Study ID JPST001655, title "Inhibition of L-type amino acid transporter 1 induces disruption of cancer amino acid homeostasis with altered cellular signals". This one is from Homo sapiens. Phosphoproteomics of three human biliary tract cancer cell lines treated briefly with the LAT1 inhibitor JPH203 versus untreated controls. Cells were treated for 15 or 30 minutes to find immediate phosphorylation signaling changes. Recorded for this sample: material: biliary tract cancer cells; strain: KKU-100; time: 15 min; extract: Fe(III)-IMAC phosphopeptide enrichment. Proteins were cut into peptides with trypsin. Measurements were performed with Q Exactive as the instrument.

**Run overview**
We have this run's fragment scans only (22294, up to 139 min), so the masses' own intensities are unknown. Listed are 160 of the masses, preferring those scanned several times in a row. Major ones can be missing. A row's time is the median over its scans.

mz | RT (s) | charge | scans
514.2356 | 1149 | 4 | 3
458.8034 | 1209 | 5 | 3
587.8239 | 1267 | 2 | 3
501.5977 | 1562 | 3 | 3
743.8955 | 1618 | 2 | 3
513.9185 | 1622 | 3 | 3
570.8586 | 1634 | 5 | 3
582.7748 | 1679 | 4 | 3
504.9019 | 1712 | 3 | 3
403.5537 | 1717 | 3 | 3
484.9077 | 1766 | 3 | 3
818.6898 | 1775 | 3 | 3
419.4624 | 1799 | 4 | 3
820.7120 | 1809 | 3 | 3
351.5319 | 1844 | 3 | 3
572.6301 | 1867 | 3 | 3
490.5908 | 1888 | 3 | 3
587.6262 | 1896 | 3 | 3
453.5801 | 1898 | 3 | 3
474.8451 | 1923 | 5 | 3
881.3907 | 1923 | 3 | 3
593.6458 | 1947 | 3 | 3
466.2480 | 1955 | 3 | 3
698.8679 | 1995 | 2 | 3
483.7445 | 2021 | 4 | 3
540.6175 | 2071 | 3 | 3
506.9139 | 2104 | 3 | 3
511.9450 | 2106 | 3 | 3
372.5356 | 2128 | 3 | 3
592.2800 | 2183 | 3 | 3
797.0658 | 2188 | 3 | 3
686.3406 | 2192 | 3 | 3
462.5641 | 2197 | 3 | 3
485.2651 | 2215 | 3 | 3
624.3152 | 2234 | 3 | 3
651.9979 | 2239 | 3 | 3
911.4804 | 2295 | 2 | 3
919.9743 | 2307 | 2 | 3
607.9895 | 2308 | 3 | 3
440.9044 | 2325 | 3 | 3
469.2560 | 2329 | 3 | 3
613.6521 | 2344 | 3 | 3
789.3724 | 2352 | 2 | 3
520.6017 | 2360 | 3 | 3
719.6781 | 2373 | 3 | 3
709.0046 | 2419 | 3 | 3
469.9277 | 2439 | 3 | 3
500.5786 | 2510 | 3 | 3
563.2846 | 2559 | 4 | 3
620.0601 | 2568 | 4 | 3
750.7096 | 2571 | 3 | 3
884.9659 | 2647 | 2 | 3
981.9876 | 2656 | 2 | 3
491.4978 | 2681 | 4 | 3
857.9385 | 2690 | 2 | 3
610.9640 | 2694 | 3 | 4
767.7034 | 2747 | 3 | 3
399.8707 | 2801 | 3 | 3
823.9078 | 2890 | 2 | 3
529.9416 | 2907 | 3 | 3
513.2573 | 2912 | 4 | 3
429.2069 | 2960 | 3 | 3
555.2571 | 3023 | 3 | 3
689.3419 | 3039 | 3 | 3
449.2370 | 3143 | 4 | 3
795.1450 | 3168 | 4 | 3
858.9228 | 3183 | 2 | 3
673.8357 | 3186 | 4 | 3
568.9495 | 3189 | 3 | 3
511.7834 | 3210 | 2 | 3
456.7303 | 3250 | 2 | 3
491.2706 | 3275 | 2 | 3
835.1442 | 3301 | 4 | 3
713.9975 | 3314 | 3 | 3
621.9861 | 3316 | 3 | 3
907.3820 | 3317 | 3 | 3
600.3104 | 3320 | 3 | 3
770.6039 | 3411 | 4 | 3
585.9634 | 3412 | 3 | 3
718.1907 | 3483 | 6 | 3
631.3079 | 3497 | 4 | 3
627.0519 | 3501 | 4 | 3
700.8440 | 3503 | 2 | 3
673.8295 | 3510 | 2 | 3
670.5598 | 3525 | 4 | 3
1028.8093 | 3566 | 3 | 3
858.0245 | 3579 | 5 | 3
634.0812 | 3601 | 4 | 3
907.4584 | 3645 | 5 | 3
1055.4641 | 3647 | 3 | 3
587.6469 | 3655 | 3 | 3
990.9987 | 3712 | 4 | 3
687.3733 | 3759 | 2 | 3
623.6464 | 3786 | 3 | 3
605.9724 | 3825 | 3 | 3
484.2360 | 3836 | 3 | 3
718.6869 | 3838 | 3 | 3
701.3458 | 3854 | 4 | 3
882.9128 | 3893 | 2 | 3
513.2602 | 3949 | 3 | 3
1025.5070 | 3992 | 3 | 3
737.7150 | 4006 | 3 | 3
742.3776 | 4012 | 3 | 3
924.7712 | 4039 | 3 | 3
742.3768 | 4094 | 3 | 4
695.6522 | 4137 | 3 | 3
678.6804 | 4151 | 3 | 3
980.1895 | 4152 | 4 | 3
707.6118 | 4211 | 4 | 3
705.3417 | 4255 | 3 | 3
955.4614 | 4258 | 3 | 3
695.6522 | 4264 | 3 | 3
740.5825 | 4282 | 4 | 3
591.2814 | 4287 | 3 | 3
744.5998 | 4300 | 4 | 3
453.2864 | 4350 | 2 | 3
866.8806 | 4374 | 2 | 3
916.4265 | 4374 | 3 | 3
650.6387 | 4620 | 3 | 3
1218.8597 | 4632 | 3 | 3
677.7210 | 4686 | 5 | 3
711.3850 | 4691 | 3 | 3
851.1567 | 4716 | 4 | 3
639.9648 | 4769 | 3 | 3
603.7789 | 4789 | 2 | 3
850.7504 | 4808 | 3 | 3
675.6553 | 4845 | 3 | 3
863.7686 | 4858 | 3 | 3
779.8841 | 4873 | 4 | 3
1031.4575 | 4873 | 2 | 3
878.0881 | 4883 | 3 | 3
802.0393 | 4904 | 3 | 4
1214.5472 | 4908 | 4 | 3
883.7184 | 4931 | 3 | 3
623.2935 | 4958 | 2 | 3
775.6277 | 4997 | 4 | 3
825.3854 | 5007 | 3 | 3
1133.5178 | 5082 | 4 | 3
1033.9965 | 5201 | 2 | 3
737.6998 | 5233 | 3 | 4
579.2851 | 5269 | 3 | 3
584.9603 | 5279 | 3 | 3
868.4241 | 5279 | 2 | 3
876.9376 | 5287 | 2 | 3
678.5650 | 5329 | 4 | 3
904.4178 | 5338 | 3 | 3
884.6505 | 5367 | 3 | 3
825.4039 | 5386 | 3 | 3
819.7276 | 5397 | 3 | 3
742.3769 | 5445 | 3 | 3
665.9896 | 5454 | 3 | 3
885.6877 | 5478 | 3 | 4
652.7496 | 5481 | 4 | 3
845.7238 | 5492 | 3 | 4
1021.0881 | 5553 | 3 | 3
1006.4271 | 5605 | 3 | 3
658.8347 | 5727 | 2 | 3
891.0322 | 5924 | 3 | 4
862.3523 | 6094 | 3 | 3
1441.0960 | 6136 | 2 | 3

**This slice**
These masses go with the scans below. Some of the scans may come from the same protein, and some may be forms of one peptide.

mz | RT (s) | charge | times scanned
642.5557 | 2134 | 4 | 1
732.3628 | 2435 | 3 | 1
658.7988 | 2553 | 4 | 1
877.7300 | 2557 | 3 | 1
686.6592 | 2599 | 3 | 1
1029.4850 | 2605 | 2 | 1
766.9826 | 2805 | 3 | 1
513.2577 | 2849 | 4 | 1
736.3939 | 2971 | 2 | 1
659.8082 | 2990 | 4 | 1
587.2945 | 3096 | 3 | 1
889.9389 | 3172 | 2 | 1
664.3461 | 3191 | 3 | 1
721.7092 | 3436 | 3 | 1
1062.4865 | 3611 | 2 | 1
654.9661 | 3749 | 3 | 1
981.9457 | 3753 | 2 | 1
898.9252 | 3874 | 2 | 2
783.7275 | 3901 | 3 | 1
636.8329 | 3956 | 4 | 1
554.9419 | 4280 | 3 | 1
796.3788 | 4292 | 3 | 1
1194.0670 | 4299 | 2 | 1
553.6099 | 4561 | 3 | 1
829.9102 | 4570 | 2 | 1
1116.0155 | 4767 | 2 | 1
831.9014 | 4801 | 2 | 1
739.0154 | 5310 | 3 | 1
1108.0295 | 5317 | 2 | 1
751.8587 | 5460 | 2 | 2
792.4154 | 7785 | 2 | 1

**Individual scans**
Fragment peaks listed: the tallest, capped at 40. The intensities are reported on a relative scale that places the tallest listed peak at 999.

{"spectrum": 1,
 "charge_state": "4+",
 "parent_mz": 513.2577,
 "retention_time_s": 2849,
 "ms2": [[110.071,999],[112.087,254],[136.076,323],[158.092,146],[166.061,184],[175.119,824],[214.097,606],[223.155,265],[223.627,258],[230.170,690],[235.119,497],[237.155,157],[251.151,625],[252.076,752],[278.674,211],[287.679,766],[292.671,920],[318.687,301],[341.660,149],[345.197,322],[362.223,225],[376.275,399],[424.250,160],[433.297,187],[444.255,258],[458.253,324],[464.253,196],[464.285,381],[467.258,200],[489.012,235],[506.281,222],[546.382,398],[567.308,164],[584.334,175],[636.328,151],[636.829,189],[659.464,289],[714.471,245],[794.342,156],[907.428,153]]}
Best hit: (tmt)-DRT(ph)PPHLLYSDRDR (confident)
From: Putative RNA-binding protein 15B (RBM15B, Q8NDT2)
Labelled peaks:
imm(H)	110.071
imm(R-NH3)	112.087
imm(Y)	136.076
y(1)-NH3	158.092
y(1)	175.119
y(3)++	223.627
cleaved tag	230.170
b(2)++	251.151
b(3)-H3PO4++	292.671
b(3)++	341.660
b(1)	345.197
b(6)-H3PO4++	458.253
b(3)-H3PO4	584.334
y(10)++	636.328
y(10)++ isotope	636.829
y(6)-NH3	794.342
y(7)-NH3	907.428

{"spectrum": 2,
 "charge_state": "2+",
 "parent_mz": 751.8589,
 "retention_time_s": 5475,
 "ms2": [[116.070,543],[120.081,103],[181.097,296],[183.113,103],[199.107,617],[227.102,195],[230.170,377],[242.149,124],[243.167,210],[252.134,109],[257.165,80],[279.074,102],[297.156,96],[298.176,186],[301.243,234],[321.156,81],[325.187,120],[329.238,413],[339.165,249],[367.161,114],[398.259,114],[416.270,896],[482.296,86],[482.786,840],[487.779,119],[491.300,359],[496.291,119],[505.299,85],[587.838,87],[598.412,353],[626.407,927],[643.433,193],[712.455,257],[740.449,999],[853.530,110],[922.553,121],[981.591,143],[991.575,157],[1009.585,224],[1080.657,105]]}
Best hit: (tmt)-VSPLNLS(ph)SVT(ph)P (fairly confident) / (tmt)-VSPLNLSS(ph)VT(ph)P (doubtful)
From: Cell division cycle protein 23 homolog (CDC23, Q9UJX2)
Labelled peaks, taking the likeliest candidate:
y(1)	116.070
y(2)-H3PO4	199.107
cleaved tag	230.170
y(2)-H2O	279.074
y(3)-H3PO4	298.176
a(1)	301.243
PLN internal	325.187
b(1)	329.238
b(2)-H2O	398.259
b(2)	416.270
a(4)	598.412
b(4)	626.407
a(5)	712.455
b(5)	740.449
b(6)	853.530
b(7)-H3PO4	922.553
b(8)-H3PO4	1009.585

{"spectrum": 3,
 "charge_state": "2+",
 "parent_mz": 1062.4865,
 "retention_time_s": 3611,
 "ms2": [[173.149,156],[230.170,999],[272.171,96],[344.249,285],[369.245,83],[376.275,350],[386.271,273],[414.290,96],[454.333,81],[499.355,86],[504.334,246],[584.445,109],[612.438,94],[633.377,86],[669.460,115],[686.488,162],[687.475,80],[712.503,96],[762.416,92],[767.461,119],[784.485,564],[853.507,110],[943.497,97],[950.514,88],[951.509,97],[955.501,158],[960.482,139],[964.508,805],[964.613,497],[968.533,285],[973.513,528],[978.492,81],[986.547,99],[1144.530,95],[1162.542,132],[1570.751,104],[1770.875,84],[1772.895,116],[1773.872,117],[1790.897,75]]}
Best hit: (tmt)-RLLGDS(ph)DS(ph)EEEQK(tmt) (confident)
From: HIRA-interacting protein 3 (HIRIP3, Q9BW71)
Labelled peaks:
cleaved tag	230.170
y(1)	376.275
b(1)	386.271
b(2)	499.355
y(2)	504.334
a(3)	584.445
b(3)	612.438
y(3)	633.377
b(4)	669.460
y(4)	762.416
b(5)-NH3	767.461
b(5)	784.485
b(6)-H3PO4	853.507
y(6)-H3PO4	960.482
b(7)-H3PO4	968.533

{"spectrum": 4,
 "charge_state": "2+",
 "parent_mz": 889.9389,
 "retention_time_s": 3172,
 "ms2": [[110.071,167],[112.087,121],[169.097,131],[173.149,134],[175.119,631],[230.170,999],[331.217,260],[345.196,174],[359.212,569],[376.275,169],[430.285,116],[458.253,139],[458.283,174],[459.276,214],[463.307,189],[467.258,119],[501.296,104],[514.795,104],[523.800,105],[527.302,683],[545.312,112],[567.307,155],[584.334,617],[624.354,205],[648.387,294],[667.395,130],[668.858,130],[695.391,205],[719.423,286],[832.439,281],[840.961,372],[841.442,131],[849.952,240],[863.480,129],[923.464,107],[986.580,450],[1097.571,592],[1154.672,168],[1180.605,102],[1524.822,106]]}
Best hit: (tmt)-DRT(ph)PPHLLYSDR (confident)
From: Putative RNA-binding protein 15B (RBM15B, Q8NDT2)
Labelled peaks:
imm(H)	110.071
imm(R-NH3)	112.087
y(1)	175.119
cleaved tag	230.170
b(1)	345.196
b(6)-H3PO4++	458.253
b(2)	501.296
b(7)-H3PO4++	514.795
HLLY internal	527.302
b(3)-H3PO4	584.334
PHLLY internal	624.354
y(11)-H3PO4++	668.858
parent-H3PO4++	840.961
y(9)	1097.571
y(10)-H3PO4	1180.605

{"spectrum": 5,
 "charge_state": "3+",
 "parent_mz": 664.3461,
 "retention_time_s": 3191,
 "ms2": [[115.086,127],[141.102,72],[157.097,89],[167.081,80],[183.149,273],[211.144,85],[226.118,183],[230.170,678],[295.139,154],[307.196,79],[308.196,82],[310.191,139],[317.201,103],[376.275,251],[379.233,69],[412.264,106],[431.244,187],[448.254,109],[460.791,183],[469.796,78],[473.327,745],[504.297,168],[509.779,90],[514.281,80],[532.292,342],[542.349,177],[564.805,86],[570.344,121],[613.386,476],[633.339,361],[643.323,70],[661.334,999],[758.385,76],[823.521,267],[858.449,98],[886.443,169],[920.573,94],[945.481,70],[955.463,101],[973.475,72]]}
Best hit: (tmt)-SNTEPQSPPIAS(ph)PK(tmt) (confident)
From: TATA element modulatory factor (TMF1, P82094)
Labelled peaks:
PI-CO internal	183.149
PI internal	211.144
PQ internal	226.118
cleaved tag	230.170
y(4)-H3PO4++	307.196
PPI internal	308.196
b(1)	317.201
y(1)	376.275
PPIA internal	379.233
y(6)-H3PO4++	412.264
b(2)	431.244
y(7)-H3PO4++	460.791
y(2)	473.327
a(3)	504.297
y(7)++	509.779
b(3)-H2O	514.281
b(3)	532.292
y(3)-H3PO4	542.349
y(4)-H3PO4	613.386
a(4)	633.339
b(4)-H2O	643.323
b(4)	661.334
b(5)	758.385
y(6)-H3PO4	823.521
a(6)	858.449
b(6)	886.443
y(7)-H3PO4	920.573
a(7)	945.481
b(7)-H2O	955.463
b(7)	973.475

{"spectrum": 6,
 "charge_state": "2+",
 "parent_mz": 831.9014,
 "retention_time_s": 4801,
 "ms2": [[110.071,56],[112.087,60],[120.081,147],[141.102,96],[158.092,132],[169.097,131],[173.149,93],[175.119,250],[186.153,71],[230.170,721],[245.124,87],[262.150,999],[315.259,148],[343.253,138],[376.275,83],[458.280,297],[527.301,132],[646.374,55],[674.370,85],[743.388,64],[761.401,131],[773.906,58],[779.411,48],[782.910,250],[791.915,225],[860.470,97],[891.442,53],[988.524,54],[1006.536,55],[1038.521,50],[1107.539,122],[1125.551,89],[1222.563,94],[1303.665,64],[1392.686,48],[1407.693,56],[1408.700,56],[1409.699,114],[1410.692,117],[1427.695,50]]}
Best hit: (tmt)-IDS(ph)FSVQSLDSR (confident)
From: TATA element modulatory factor (TMF1, P82094)
Labelled peaks:
imm(R-NH3)	112.087
imm(F)	120.081
y(1)-NH3	158.092
y(1)	175.119
cleaved tag	230.170
y(2)-NH3	245.124
y(2)	262.150
a(1)	315.259
b(1)	343.253
b(2)	458.280
b(3)-H3PO4	527.301
b(4)-H3PO4	674.370
b(5)-H3PO4	761.401
parent-H3PO4++	782.910
b(6)-H3PO4	860.470
b(7)-H3PO4	988.524
y(9)	1038.521
y(10)-H3PO4	1107.539
y(11)-H3PO4	1222.563
b(10)-H3PO4	1303.665

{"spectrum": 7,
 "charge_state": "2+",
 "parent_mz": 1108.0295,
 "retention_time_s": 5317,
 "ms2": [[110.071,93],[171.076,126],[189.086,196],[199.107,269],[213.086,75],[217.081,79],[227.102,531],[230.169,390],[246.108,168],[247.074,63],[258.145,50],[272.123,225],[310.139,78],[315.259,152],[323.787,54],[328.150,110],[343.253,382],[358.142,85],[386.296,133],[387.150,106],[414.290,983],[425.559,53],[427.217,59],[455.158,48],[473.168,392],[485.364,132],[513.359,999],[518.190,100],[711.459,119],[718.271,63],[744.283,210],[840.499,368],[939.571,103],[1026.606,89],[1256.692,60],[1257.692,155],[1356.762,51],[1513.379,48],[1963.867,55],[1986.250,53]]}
Best hit: (tmt)-LAVPTEVSTEVPEMDTS(ph)T (tentative) / (tmt)-LAVPTEVSTEVPEMDT(ph)ST (doubtful)
From: Zinc finger protein 593 (ZNF593, O00488), if the peptide is right
Labelled peaks, taking the likeliest candidate:
y(2)-H3PO4	189.086
PT internal	199.107
DT internal	217.081
PE internal	227.102
cleaved tag	230.169
MD internal	247.074
PTE-H2O internal	310.139
a(1)	315.259
PTE internal	328.150
b(1)	343.253
PEM internal	358.142
a(2)	386.296
b(2)	414.290
VPTE internal	427.217
PEMD internal	473.168
a(3)	485.364
b(3)	513.359
b(5)	711.459
b(6)	840.499
b(7)	939.571
b(8)	1026.606
b(10)	1256.692

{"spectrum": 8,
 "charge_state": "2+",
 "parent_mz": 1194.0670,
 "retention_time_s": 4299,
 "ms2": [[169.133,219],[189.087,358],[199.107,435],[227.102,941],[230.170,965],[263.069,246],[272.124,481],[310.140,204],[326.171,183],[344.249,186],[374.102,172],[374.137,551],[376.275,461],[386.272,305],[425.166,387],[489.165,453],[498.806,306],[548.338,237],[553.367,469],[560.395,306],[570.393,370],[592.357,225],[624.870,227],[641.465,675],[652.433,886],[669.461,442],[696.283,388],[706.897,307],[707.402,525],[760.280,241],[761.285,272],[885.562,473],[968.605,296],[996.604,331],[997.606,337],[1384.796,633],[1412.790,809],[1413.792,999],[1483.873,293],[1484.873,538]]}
Best hit: (tmt)-RLAVPTEVSTEVPEM(ox)DTS(ph)T (leaning) / (tmt)-RLAVPTEVSTEVPEM(ox)DT(ph)ST (doubtful)
From: Zinc finger protein 593 (ZNF593, O00488)
Labelled peaks, taking the likeliest candidate:
y(2)-H3PO4	189.087
cleaved tag	230.170
EVP internal	326.171
PEM(ox) internal	374.137
b(1)	386.272
PEM(ox)D internal	489.165
b(3)-NH3	553.367
b(3)	570.393
a(4)	641.465
b(4)-NH3	652.433
b(4)	669.461
b(11)++	706.897
b(11)++ isotope	707.402
a(7)	968.605
b(7)	996.604
b(7) isotope	997.606
a(11)	1384.796
b(11)	1412.790
b(11) isotope	1413.792

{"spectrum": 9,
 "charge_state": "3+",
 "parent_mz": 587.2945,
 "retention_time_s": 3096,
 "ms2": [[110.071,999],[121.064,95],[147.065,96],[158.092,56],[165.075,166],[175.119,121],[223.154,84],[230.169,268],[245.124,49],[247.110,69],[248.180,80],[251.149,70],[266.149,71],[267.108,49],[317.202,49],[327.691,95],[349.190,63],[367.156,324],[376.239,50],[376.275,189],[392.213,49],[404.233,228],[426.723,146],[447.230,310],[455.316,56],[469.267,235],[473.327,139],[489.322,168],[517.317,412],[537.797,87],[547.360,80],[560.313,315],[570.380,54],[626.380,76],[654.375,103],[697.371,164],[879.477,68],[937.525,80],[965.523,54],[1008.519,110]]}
Best hit: (tmt)-SSLHES(ph)LHIGQSR (confident)
From: TATA element modulatory factor (TMF1, P82094)
Labelled peaks:
imm(H)	110.071
y(1)-NH3	158.092
y(1)	175.119
LH-CO internal	223.154
cleaved tag	230.169
y(2)-NH3	245.124
LH internal	251.149
HE internal	267.108
b(1)	317.202
b(4)++	327.691
y(6)++	349.190
a(2)	376.239
b(5)++	392.213
b(2)	404.233
b(6)-H3PO4++	426.723
y(4)	447.230
a(3)	489.322
b(3)	517.317
y(5)	560.313
a(4)	626.380
b(4)	654.375
y(6)	697.371
y(8)-H3PO4	879.477
b(7)-H3PO4	965.523
y(9)-H3PO4	1008.519

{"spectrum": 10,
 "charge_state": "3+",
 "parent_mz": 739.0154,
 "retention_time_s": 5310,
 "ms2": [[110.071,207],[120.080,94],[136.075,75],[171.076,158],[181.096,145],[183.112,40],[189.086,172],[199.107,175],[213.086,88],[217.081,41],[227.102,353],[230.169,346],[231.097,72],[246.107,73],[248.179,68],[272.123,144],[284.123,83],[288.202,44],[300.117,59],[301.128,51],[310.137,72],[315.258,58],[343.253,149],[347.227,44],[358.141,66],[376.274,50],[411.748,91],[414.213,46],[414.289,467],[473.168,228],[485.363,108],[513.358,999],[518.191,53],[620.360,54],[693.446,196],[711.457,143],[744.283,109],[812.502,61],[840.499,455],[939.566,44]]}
Best hit: (tmt)-LAVPTEVSTEVPEMDTS(ph)T (doubtful) / (tmt)-LAVPTEVS(ph)TEVPEMDTST (doubtful) / (tmt)-LAVPTEVSTEVPEMDT(ph)ST (doubtful) / (tmt)-LAVPTEVST(ph)EVPEMDTST (doubtful)
From: Zinc finger protein 593 (ZNF593, O00488)
Labelled peaks, taking the likeliest candidate:
PT-H2O internal	181.096
y(2)-H3PO4	189.086
PT internal	199.107
TE-H2O internal	213.086
DT internal	217.081
PE internal	227.102
cleaved tag	230.169
TE internal	231.097
a(1)	315.258
b(1)	343.253
PEM internal	358.141
b(2)	414.289
PEMD internal	473.168
a(3)	485.363
b(3)	513.358
b(5)-H2O	693.446
b(5)	711.457
a(6)	812.502
b(6)	840.499
b(7)	939.566

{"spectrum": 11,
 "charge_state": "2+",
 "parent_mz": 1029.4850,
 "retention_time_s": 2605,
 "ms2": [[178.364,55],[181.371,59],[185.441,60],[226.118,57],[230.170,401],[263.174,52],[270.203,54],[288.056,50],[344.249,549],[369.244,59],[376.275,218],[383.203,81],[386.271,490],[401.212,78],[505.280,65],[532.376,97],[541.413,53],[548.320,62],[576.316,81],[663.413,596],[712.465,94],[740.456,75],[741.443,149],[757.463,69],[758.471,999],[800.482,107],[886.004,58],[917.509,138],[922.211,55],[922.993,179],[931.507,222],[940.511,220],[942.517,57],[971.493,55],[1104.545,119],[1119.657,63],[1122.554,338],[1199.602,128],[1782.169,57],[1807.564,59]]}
Best hit: (tmt)-RPPT(ph)PC(cam)S(ph)DPERK(tmt) (confident)
From: HIRA-interacting protein 3 (HIRIP3, Q9BW71)
Labelled peaks:
cleaved tag	230.170
y(1)	376.275
PER internal	383.203
b(1)	386.271
y(2)	532.376
b(4)-H3PO4	663.413
y(4)-H2O	740.456
y(4)-NH3	741.443
y(4)	758.471
y(6)-H3PO4	942.517
y(8)-H3PO4	1199.602

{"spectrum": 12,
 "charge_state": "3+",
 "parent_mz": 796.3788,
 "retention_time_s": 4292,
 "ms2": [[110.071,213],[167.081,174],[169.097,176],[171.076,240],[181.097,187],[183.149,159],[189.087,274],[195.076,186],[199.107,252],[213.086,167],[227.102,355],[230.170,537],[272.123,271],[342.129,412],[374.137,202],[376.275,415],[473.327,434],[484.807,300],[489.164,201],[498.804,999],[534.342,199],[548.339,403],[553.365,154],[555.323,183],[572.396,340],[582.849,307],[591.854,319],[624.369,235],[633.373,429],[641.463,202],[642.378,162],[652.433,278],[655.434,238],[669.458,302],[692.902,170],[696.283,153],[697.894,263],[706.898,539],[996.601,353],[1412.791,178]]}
Best hit: (tmt)-RLAVPTEVSTEVPEM(ox)DTS(ph)T (tentative) / (tmt)-RLAVPTEVSTEVPEM(ox)DT(ph)ST (doubtful)
From: Zinc finger protein 593 (ZNF593, O00488)
Labelled peaks, taking the likeliest candidate:
PT-H2O internal	181.097
y(2)-H3PO4	189.087
PT internal	199.107
PE internal	227.102
cleaved tag	230.170
PEM(ox) internal	374.137
PEM(ox)D internal	489.164
b(7)++	498.804
b(8)++	548.339
b(3)-NH3	553.365
b(9)-H2O++	582.849
b(9)++	591.854
b(10)-H2O++	633.373
a(4)	641.463
b(10)++	642.378
b(4)-NH3	652.433
b(4)	669.458
b(11)-H2O++	697.894
b(11)++	706.898
b(7)	996.601
b(11)	1412.791

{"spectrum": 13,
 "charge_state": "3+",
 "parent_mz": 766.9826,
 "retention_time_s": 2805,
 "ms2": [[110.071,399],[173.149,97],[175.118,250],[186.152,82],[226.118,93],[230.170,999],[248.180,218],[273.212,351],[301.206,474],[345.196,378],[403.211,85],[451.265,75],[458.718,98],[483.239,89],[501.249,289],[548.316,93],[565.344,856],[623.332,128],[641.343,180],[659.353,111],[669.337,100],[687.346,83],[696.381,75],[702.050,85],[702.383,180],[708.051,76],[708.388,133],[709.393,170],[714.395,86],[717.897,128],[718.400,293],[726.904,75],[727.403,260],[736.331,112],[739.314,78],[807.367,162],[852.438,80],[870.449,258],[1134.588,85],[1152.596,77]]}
Best hit: (tmt)-VSC(cam)C(cam)AHC(cam)PNEPS(ph)TSPMR (tentative) / (tmt)-VSC(cam)C(cam)AHC(cam)PNEPSTS(ph)PMR (tentative) / (tmt)-VSC(cam)C(cam)AHC(cam)PNEPST(ph)SPMR (doubtful)
From: Meiosis regulator and mRNA stability factor 1 (MARF1, Q9Y4F3)
Labelled peaks, taking the likeliest candidate:
imm(H)	110.071
y(1)	175.118
cleaved tag	230.170
y(3)	403.211
a(3)	548.316
b(4)	736.331
b(5)	807.367

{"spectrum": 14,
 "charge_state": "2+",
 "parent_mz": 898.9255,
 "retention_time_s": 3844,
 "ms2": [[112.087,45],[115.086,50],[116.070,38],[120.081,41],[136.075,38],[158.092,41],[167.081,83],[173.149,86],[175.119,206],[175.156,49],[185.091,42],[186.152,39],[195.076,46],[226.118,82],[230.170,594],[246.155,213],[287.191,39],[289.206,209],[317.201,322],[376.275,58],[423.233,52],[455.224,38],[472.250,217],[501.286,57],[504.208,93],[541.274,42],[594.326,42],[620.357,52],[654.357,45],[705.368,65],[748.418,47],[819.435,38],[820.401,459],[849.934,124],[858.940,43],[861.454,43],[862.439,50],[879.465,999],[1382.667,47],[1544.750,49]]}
Best hit: unknown

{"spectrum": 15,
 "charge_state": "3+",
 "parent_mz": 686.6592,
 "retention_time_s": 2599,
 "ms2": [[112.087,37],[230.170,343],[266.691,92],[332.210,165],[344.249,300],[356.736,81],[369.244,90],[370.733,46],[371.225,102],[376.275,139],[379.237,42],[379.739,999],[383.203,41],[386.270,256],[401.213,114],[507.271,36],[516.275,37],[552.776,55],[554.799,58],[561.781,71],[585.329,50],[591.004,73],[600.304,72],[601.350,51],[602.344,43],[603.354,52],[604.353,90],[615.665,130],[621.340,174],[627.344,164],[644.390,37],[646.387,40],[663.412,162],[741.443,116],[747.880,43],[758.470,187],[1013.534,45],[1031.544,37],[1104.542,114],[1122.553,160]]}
The same neutral mass as scan 11, at another charge and at about the same time. The peaks in common include scan 11's b(1), y(1) and y(4).
Best hit: (tmt)-RPPT(ph)PC(cam)S(ph)DPERK(tmt) (fairly confident)
From: HIRA-interacting protein 3 (HIRIP3, Q9BW71)
Labelled peaks:
imm(R-NH3)	112.087
cleaved tag	230.170
y(2)++	266.691
b(4)-H3PO4++	332.210
y(4)-H2O++	370.733
y(4)-NH3++	371.225
y(1)	376.275
y(4)++	379.739
PER internal	383.203
b(1)	386.270
y(8)-H3PO4++	600.304
y(3)-NH3	644.390
b(4)-H3PO4	663.412
y(4)-NH3	741.443
y(4)	758.470

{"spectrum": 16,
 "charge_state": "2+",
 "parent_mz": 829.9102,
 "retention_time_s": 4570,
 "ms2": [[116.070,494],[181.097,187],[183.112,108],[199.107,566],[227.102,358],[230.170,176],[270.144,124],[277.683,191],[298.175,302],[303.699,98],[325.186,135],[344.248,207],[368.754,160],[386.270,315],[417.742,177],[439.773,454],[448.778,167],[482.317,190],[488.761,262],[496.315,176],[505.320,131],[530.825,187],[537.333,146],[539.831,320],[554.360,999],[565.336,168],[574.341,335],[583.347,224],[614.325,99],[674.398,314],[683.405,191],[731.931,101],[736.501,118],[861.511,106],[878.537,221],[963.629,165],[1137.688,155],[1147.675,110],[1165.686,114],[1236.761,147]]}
Best hit: (tmt)-RVS(ph)PLNLSSVT(ph)P (confident)
From: Cell division cycle protein 23 homolog (CDC23, Q9UJX2)
Labelled peaks:
y(1)	116.070
y(2)-H3PO4	199.107
cleaved tag	230.170
y(3)-H3PO4	298.175
PLN internal	325.186
b(1)	386.270
b(6)-H3PO4++	439.773
b(6)++	488.761
b(7)-H3PO4++	496.315
b(8)-H3PO4++	539.831
b(3)-H3PO4	554.360
b(9)-H3PO4++	583.347
b(6)-H3PO4	878.537
b(9)-H3PO4	1165.686

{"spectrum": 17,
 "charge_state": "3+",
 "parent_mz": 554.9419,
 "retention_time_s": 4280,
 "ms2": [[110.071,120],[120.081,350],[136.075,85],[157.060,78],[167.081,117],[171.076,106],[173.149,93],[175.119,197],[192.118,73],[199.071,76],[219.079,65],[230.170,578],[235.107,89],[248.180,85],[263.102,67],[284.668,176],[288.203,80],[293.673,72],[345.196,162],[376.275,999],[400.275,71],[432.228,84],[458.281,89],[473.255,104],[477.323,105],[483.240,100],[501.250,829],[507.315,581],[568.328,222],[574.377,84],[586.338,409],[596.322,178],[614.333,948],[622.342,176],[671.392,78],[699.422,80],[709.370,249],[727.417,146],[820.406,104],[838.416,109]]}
Best hit: (tmt)-DSS(ph)LLESDMK(tmt) (confident)
From: Nuclear valosin-containing protein-like (NVL, O15381)
Labelled peaks:
cleaved tag	230.170
b(1)	345.196
y(1)	376.275
b(2)	432.228
b(3)-H3PO4	501.250
y(2)	507.315
b(4)-H3PO4	614.333
y(3)	622.342
y(4)	709.370
b(5)-H3PO4	727.417
y(5)-H2O	820.406
y(5)	838.416

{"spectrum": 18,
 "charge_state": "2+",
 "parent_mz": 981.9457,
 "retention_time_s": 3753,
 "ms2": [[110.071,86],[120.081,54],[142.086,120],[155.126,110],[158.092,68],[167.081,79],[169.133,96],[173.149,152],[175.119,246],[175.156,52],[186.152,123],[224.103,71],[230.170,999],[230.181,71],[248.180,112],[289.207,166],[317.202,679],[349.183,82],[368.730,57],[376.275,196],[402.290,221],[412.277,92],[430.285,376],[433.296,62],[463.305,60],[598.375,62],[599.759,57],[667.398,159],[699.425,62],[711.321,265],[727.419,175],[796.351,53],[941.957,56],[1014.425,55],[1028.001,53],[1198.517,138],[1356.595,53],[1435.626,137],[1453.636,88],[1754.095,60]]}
Best hit: (tmt)-SLPAS(ph)PSTSDFC(cam)QTR (confident)
From: Afadin- and alpha-actinin-binding protein (SSX2IP, Q9Y2D8)
Labelled peaks:
imm(F)	120.081
y(1)-NH3	158.092
y(1)	175.119
cleaved tag	230.170
a(1)	289.207
b(1)	317.202
a(2)	402.290
b(2)-H2O	412.277
b(2)	430.285
b(4)	598.375
y(10)++	599.759
b(5)-H3PO4	667.398
y(5)	711.321
y(8)	1014.425
y(10)	1198.517
y(13)-H3PO4	1435.626

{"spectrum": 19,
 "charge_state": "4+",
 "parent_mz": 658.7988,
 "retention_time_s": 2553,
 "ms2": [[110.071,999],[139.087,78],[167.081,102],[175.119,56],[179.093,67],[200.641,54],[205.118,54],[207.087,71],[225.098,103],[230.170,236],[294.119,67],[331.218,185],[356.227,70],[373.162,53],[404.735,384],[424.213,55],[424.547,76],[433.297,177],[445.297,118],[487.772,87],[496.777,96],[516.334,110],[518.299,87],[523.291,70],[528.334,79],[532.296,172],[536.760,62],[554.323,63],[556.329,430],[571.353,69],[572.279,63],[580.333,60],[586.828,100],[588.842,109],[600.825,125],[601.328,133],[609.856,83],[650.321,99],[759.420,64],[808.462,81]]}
Best hit: no confident match

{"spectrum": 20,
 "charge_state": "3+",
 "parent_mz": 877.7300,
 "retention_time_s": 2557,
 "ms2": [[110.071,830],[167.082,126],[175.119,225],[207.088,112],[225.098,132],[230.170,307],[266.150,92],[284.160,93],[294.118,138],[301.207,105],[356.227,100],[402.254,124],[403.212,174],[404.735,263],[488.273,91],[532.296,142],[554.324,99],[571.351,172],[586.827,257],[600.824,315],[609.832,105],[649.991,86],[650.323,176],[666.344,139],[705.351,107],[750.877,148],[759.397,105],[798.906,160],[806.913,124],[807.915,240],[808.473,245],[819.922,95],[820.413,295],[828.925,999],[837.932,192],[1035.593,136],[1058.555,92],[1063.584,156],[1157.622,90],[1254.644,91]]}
Best hit: (tmt)-RGQPAS(ph)PSAHMVSHSHS(ph)PSVVS (leaning) / (tmt)-RGQPAS(ph)PSAHMVSHS(ph)HSPSVVS (doubtful)
From: Transcription cofactor vestigial-like protein 4 (VGLL4, Q14135)
Labelled peaks, taking the likeliest candidate:
imm(H)	110.071
cleaved tag	230.170
PSV-H2O internal	266.150
PSV internal	284.160
b(6)-H3PO4++	404.735
y(5)	488.273
b(9)-H3PO4++	532.296
b(3)-NH3	554.324
b(3)	571.351
b(10)-H3PO4++	600.824
b(11)-H3PO4++	666.344
b(13)-H3PO4++	759.397
b(6)-H3PO4	808.473
b(9)-H3PO4	1063.584

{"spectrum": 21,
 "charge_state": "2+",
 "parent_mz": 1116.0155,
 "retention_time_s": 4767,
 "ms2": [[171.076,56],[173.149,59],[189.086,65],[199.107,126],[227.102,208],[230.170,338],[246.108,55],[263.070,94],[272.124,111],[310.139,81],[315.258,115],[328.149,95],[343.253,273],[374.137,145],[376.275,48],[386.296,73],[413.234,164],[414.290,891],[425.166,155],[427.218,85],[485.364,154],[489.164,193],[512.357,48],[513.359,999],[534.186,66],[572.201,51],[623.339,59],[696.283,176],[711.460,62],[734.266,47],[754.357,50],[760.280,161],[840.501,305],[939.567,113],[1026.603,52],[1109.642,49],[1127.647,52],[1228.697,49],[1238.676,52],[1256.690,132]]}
Best hit: (tmt)-LAVPTEVSTEVPEM(ox)DTS(ph)T (tentative) / (tmt)-LAVPTEVSTEVPEM(ox)DT(ph)ST (doubtful) / (tmt)-LAVPTEVSTEVPEM(ox)DTST(ph) (doubtful)
From: Zinc finger protein 593 (ZNF593, O00488)
Labelled peaks, taking the likeliest candidate:
y(2)-H3PO4	189.086
PT internal	199.107
PE internal	227.102
cleaved tag	230.170
M(ox)D internal	263.070
PTE-H2O internal	310.139
a(1)	315.258
PTE internal	328.149
b(1)	343.253
PEM(ox) internal	374.137
a(2)	386.296
b(2)	414.290
VPTE internal	427.218
a(3)	485.364
PEM(ox)D internal	489.164
b(3)	513.359
b(5)	711.460
b(6)	840.501
b(7)	939.567
b(8)	1026.603
b(9)-H2O	1109.642
b(9)	1127.647
a(10)	1228.697
b(10)-H2O	1238.676
b(10)	1256.690

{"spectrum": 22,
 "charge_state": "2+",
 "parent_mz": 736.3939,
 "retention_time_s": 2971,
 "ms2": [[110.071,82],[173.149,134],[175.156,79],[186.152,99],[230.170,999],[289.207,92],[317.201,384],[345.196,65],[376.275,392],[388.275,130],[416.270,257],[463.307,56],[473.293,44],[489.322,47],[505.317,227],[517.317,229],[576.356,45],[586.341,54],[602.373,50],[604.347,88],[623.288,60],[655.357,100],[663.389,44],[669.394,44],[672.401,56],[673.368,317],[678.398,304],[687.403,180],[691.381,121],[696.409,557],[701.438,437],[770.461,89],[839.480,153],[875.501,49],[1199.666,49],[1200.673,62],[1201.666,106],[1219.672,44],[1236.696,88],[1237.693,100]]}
Best hit: (tmt)-SVTSS(ph)PVEK(tmt) (confident)
From: Meiosis regulator and mRNA stability factor 1 (MARF1, Q9Y4F3)
Labelled peaks:
cleaved tag	230.170
a(1)	289.207
b(1)	317.201
y(1)	376.275
a(2)	388.275
b(2)	416.270
a(3)	489.322
y(2)	505.317
b(3)	517.317
a(4)	576.356
b(4)-H2O	586.341
b(4)	604.347
b(5)-H3PO4	673.368
parent-H3PO4++	687.403
y(4)	701.438
y(5)-H3PO4	770.461

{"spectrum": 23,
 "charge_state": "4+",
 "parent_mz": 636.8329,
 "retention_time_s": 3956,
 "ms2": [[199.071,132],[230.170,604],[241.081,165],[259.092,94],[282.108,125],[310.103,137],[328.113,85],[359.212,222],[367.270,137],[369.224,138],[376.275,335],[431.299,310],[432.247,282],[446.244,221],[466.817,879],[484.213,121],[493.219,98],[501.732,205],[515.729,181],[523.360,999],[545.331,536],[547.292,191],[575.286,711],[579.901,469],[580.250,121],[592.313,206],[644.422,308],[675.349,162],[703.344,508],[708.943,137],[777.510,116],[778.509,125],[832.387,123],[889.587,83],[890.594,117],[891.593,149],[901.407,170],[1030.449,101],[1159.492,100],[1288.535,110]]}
Best hit: (tmt)-ESEQES(ph)EEEILAQK(tmt)K(tmt) (confident)
From: HIRA-interacting protein 3 (HIRIP3, Q9BW71)
Labelled peaks:
cleaved tag	230.170
EE-H2O internal	241.081
EE internal	259.092
b(1)	359.212
y(2)++	367.270
y(1)	376.275
y(3)++	431.299
b(2)	446.244
y(4)++	466.817
y(5)++	523.360
a(3)	547.292
b(3)	575.286
y(6)++	579.901
y(7)++	644.422
a(4)	675.349
b(4)	703.344
y(8)++	708.943
b(5)	832.387
b(6)-H3PO4	901.407
b(7)-H3PO4	1030.449
b(8)-H3PO4	1159.492
b(9)-H3PO4	1288.535

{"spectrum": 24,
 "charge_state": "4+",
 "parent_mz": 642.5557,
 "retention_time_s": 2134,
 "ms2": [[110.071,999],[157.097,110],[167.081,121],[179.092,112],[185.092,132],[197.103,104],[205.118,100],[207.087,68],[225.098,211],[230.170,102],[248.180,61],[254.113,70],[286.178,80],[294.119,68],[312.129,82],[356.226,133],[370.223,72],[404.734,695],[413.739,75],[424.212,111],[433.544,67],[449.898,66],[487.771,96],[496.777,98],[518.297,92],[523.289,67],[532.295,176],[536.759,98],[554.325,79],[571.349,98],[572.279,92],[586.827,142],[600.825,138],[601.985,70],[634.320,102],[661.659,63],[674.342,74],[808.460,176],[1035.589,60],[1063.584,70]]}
Best hit: (tmt)-RGQPAS(ph)PSAHM(ox)VSHSHSPSVVS (fairly confident)
From: Transcription cofactor vestigial-like protein 4 (VGLL4, Q14135)
Labelled peaks:
imm(H)	110.071
PS-CO internal	157.097
PS-H2O internal	167.081
PS internal	185.092
SH-CO internal	197.103
y(2)	205.118
SH-H2O internal	207.087
SH internal	225.098
cleaved tag	230.170
b(3)++	286.178
SHS-H2O internal	294.119
SHS internal	312.129
b(5)++	370.223
b(6)-H3PO4++	404.734
b(10)+++	433.544
b(8)-H3PO4++	496.777
b(9)-H3PO4++	532.295
b(8)-H2O++	536.759
b(3)-NH3	554.325
b(3)	571.349
b(9)-H2O++	572.279
b(10)-H3PO4++	600.825
b(11)-H3PO4++	674.342
b(6)-H3PO4	808.460
b(9)-H3PO4	1063.584

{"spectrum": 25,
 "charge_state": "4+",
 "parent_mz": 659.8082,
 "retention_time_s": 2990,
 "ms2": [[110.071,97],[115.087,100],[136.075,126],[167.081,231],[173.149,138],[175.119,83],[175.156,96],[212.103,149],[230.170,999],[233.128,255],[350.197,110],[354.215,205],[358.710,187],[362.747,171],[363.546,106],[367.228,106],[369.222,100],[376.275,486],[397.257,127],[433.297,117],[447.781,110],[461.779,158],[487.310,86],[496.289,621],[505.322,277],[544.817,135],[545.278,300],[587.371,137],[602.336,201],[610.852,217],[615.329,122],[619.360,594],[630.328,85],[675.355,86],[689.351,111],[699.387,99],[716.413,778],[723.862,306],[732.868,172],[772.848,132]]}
Best hit: (tmt)-HK(tmt)S(ph)ES(ph)PC(cam)ESPYPNEK(tmt) (fairly confident)
From: THO complex subunit 2 (THOC2, Q8NI27)
Labelled peaks:
imm(H)	110.071
imm(Y)	136.075
PN internal	212.103
cleaved tag	230.170
y(4)-NH3++	350.197
y(4)++	358.710
b(2)++	362.747
b(1)	367.228
y(1)	376.275
b(3)-H3PO4++	397.257
b(4)-H3PO4++	461.779
y(2)-H2O	487.310
y(2)	505.322
b(5)-H3PO4++	545.278
y(3)-NH3	602.336
y(3)	619.360
y(4)-NH3	699.387
y(4)	716.413

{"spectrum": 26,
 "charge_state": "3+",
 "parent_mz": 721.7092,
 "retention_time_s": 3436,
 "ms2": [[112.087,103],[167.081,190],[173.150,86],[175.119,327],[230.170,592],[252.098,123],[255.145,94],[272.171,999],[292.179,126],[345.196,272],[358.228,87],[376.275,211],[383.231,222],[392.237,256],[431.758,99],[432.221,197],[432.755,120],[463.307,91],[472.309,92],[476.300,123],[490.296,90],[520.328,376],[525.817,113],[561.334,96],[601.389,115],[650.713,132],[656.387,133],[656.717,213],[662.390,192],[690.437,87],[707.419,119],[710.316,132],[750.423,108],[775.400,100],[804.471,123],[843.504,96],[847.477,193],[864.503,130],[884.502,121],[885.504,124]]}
Best hit: (tmt)-QRS(ph)LS(ph)PVAAPPLREPR (fairly confident)
From: Putative RNA-binding protein 15B (RBM15B, Q8NDT2)
Labelled peaks:
imm(R-NH3)	112.087
y(1)	175.119
cleaved tag	230.170
y(2)-NH3	255.145
y(2)	272.171
b(3)-H3PO4++	292.179
b(1)	358.228
b(5)-H3PO4++	432.221
y(7)++	432.755
y(6)-NH3	750.423
y(7)-NH3	847.477
y(7)	864.503

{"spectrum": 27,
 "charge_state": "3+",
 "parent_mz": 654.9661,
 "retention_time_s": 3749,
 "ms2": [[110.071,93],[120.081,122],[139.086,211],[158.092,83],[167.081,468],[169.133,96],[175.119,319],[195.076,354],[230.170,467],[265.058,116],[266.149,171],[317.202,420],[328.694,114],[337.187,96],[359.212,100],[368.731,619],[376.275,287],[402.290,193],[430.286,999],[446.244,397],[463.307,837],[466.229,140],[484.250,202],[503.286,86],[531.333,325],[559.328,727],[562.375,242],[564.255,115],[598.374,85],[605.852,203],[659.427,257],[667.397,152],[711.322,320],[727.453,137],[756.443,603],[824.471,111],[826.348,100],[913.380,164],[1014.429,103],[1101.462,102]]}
Same neutral mass as scan 18, in a different charge state and at about the same time. Recurring here: that scan's b(1), b(2), b(4), y(1), y(5) and y(8).
Best hit: (tmt)-SLPAS(ph)PSTSDFC(cam)QTR (confident)
From: Afadin- and alpha-actinin-binding protein (SSX2IP, Q9Y2D8)
Labelled peaks:
imm(F)	120.081
y(1)-NH3	158.092
y(1)	175.119
cleaved tag	230.170
b(1)	317.202
a(2)	402.290
b(2)	430.286
y(4)	564.255
b(4)	598.374
b(5)-H3PO4	667.397
y(5)	711.322
y(6)	826.348
y(7)	913.380
y(8)	1014.429
y(9)	1101.462

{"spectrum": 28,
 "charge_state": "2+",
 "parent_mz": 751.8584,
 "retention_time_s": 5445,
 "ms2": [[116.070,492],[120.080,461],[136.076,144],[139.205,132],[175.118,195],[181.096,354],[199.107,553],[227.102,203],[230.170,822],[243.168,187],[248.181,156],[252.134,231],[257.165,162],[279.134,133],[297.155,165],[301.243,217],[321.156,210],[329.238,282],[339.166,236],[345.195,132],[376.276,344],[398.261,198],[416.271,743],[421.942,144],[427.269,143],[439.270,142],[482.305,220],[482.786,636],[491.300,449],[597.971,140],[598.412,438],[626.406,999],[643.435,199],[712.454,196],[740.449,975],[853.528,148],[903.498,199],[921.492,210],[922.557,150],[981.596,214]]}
The same precursor as scan 2. Recurring here: that scan's b(1), b(2), b(4), b(5), b(6) and y(1).
Best hit: (tmt)-VSPLNLS(ph)SVT(ph)P (tentative) / (tmt)-VSPLNLSS(ph)VT(ph)P (doubtful)
From: Cell division cycle protein 23 homolog (CDC23, Q9UJX2)
Labelled peaks, taking the likeliest candidate:
y(1)	116.070
y(2)-H3PO4	199.107
cleaved tag	230.170
a(1)	301.243
b(1)	329.238
b(2)-H2O	398.261
b(2)	416.271
a(4)	598.412
b(4)	626.406
a(5)	712.454
b(5)	740.449
b(6)	853.528
b(7)-H3PO4	922.557

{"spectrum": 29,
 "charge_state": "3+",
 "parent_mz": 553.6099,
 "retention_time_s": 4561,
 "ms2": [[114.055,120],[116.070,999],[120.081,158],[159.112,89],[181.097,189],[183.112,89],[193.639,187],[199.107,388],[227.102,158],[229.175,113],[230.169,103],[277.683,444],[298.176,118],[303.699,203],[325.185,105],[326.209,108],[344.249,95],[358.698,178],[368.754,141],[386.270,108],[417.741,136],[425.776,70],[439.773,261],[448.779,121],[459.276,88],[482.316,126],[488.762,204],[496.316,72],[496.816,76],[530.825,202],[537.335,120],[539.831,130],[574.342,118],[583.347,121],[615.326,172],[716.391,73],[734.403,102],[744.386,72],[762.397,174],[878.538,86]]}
The same neutral mass as scan 16, at another charge and at about the same time. Shared peaks include that scan's b(1), b(6)++ and y(1).
Best hit: (tmt)-RVS(ph)PLNLSSVT(ph)P (confident)
From: Cell division cycle protein 23 homolog (CDC23, Q9UJX2)
Labelled peaks:
y(1)	116.070
b(1)++	193.639
y(2)-H3PO4	199.107
cleaved tag	230.169
b(3)-H3PO4++	277.683
y(3)-H3PO4	298.176
PLN internal	325.185
b(4)-H3PO4++	326.209
b(1)	386.270
b(6)-H3PO4++	439.773
b(6)++	488.762
b(7)-H3PO4++	496.316
b(7)-H3PO4++ isotope	496.816
b(8)-H3PO4++	539.831
b(9)-H3PO4++	583.347
b(6)-H3PO4	878.538

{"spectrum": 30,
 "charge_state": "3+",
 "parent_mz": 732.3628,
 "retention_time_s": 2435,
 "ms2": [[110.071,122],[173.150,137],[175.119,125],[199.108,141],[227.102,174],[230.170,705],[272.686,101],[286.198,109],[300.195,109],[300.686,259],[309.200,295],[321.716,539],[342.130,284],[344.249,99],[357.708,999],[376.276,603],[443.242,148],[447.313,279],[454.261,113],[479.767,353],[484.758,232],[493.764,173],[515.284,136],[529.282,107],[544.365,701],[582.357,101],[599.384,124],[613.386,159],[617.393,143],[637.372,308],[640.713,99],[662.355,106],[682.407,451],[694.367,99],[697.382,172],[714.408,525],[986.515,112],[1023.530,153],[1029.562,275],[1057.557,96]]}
Best hit: (tmt)-RVNNGNTAPEDSS(ph)PAK(tmt) (leaning) / (tmt)-RVNNGNTAPEDS(ph)SPAK(tmt) (doubtful)
From: Poly [ADP-ribose] polymerase 2 (PARP2, Q9UGN5)
Labelled peaks, taking the likeliest candidate:
cleaved tag	230.170
y(3)++	272.686
b(3)++	300.195
PED internal	342.130
y(1)	376.276
y(2)	447.313
b(7)-NH3++	484.758
y(3)	544.365
b(3)-NH3	582.357
b(3)	599.384
y(4)-H3PO4	613.386

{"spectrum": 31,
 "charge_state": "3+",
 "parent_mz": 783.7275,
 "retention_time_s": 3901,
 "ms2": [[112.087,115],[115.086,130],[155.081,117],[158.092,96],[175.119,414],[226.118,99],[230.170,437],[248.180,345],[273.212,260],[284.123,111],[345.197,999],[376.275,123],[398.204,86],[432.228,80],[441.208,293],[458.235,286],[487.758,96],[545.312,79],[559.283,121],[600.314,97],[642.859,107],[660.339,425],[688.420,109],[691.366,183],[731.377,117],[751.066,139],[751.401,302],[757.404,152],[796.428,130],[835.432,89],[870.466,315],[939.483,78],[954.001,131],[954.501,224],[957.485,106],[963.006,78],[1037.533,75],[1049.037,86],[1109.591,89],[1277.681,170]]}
Best hit: (tmt)-NSLDASRPAGLS(ph)PTLTPGER selected as M+1 (tentative) / (tmt)-N(deam)S(ph)LDASRPAGLSPTLTPGER (doubtful)
From: Transcription cofactor vestigial-like protein 4 (VGLL4, Q14135)
Labelled peaks, taking the likeliest candidate:
imm(R-NH3)	112.087
y(1)-NH3	158.092
y(1)	175.119
PAG internal	226.118
cleaved tag	230.170
PGE internal	284.123
y(4)-NH3	441.208
y(4)	458.235
y(5)	559.283
y(16)-H3PO4++	796.428
y(8)	870.466
y(9)-H3PO4	939.483
y(19)-H3PO4++	954.001
y(19)-H3PO4++ isotope	954.501
y(11)-H3PO4	1109.591
y(13)-H3PO4	1277.681

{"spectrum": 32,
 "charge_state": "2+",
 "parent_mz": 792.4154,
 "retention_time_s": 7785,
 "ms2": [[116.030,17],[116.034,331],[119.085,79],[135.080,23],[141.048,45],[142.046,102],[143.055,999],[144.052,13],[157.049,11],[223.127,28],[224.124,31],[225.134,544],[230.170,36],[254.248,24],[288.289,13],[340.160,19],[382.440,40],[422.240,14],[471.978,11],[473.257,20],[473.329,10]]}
Best hit: (tmt)-ENY(ph)GLPQPK(tmt) (doubtful)
From: Mitotic checkpoint serine/threonine-protein kinase BUB1 (BUB1, O43683), if the peptide is right
Labelled peaks:
cleaved tag	230.170
b(2)	473.257
y(2)	473.329

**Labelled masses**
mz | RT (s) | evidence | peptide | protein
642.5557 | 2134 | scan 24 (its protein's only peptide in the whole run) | (tmt)-RGQPAS(ph)PSAHM(ox)VSHSHSPSVVS | VGLL4 (rests on one peptide)
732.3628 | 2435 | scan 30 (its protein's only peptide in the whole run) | (tmt)-RVNNGNTAPEDSS(ph)PAK(tmt) (site uncertain) | PARP2 (rests on one peptide)
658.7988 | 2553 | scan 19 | unknown | -
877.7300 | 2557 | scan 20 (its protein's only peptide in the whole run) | (tmt)-RGQPAS(ph)PSAHMVSHSHS(ph)PSVVS (site uncertain) | VGLL4 (rests on one peptide)
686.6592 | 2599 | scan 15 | (tmt)-RPPT(ph)PC(cam)S(ph)DPERK(tmt) | HIRIP3
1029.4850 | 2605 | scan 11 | (tmt)-RPPT(ph)PC(cam)S(ph)DPERK(tmt) | HIRIP3
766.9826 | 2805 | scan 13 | (tmt)-VSC(cam)C(cam)AHC(cam)PNEPS(ph)TSPMR (site uncertain) | MARF1
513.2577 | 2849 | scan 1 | (tmt)-DRT(ph)PPHLLYSDRDR | RBM15B
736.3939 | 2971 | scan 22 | (tmt)-SVTSS(ph)PVEK(tmt) | MARF1
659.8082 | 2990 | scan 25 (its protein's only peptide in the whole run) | (tmt)-HK(tmt)S(ph)ES(ph)PC(cam)ESPYPNEK(tmt) | THOC2 (rests on one peptide)
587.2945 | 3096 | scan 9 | (tmt)-SSLHES(ph)LHIGQSR | TMF1
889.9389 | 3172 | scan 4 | (tmt)-DRT(ph)PPHLLYSDR | RBM15B
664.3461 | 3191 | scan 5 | (tmt)-SNTEPQSPPIAS(ph)PK(tmt) | TMF1
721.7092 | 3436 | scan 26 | (tmt)-QRS(ph)LS(ph)PVAAPPLREPR | RBM15B
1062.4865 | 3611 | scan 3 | (tmt)-RLLGDS(ph)DS(ph)EEEQK(tmt) | HIRIP3
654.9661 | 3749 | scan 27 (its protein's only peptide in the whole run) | (tmt)-SLPAS(ph)PSTSDFC(cam)QTR | SSX2IP (rests on one peptide)
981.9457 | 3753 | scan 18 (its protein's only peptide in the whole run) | (tmt)-SLPAS(ph)PSTSDFC(cam)QTR | SSX2IP (rests on one peptide)
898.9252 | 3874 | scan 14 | unknown | -
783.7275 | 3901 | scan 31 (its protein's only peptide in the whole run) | (tmt)-NSLDASRPAGLS(ph)PTLTPGER selected as M+1 (modification uncertain) | VGLL4 (rests on one peptide)
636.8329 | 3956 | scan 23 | (tmt)-ESEQES(ph)EEEILAQK(tmt)K(tmt) | HIRIP3
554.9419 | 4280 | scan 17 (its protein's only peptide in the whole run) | (tmt)-DSS(ph)LLESDMK(tmt) | NVL (rests on one peptide)
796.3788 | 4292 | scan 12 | (tmt)-RLAVPTEVSTEVPEM(ox)DTS(ph)T (site uncertain) | ZNF593
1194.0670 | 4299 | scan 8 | (tmt)-RLAVPTEVSTEVPEM(ox)DTS(ph)T (site uncertain) | ZNF593
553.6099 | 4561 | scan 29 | (tmt)-RVS(ph)PLNLSSVT(ph)P | CDC23
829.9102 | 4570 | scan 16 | (tmt)-RVS(ph)PLNLSSVT(ph)P | CDC23
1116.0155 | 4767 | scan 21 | (tmt)-LAVPTEVSTEVPEM(ox)DTS(ph)T (site uncertain) | ZNF593
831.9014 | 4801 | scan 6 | (tmt)-IDS(ph)FSVQSLDSR | TMF1
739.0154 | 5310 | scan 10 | (tmt)-LAVPTEVSTEVPEMDTS(ph)T (site uncertain) | ZNF593
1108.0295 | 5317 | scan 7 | (tmt)-LAVPTEVSTEVPEMDTS(ph)T (only a guess) | ZNF593, if the peptide is right
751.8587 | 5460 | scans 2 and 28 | (tmt)-VSPLNLS(ph)SVT(ph)P (site uncertain) | CDC23
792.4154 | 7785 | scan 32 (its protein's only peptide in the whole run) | (tmt)-ENY(ph)GLPQPK(tmt) (only a guess) | BUB1, if the peptide is right (rests on one peptide)

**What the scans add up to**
- Scans 1, 4 and 26: 3 peptides of Putative RNA-binding protein 15B (RBM15B, Q8NDT2). These scans cover residues 263-278 and 530-543 of its 890 residues.
- Scans 2, 16, 28 and 29: 2 peptides of Cell division cycle protein 23 homolog (CDC23, Q9UJX2). These scans cover residues 586-597 of its 597 residues.
- Scans 3, 11, 15 and 23: 3 peptides of HIRA-interacting protein 3 (HIRIP3, Q9BW71). These scans cover residues 81-92, 222-236 and 284-296 of its 556 residues.
- Scans 5, 6 and 9: 3 peptides of TATA element modulatory factor (TMF1, P82094). These scans cover residues 66-79, 131-143 and 326-337 of its 1093 residues.
- Scans 8, 10, 12 and 21: 2 peptides of Zinc finger protein 593 (ZNF593, O00488). These scans cover residues 116-134 of its 134 residues. Scan 7 may belong here too.
- Scans 13 and 22: 2 peptides of Meiosis regulator and mRNA stability factor 1 (MARF1, Q9Y4F3). These scans cover residues 99-115 and 712-720 of its 1742 residues.
- Scans 20, 24 and 31: 2 peptides of Transcription cofactor vestigial-like protein 4 (VGLL4, Q14135). These scans cover residues 138-157 and 269-290 of its 290 residues.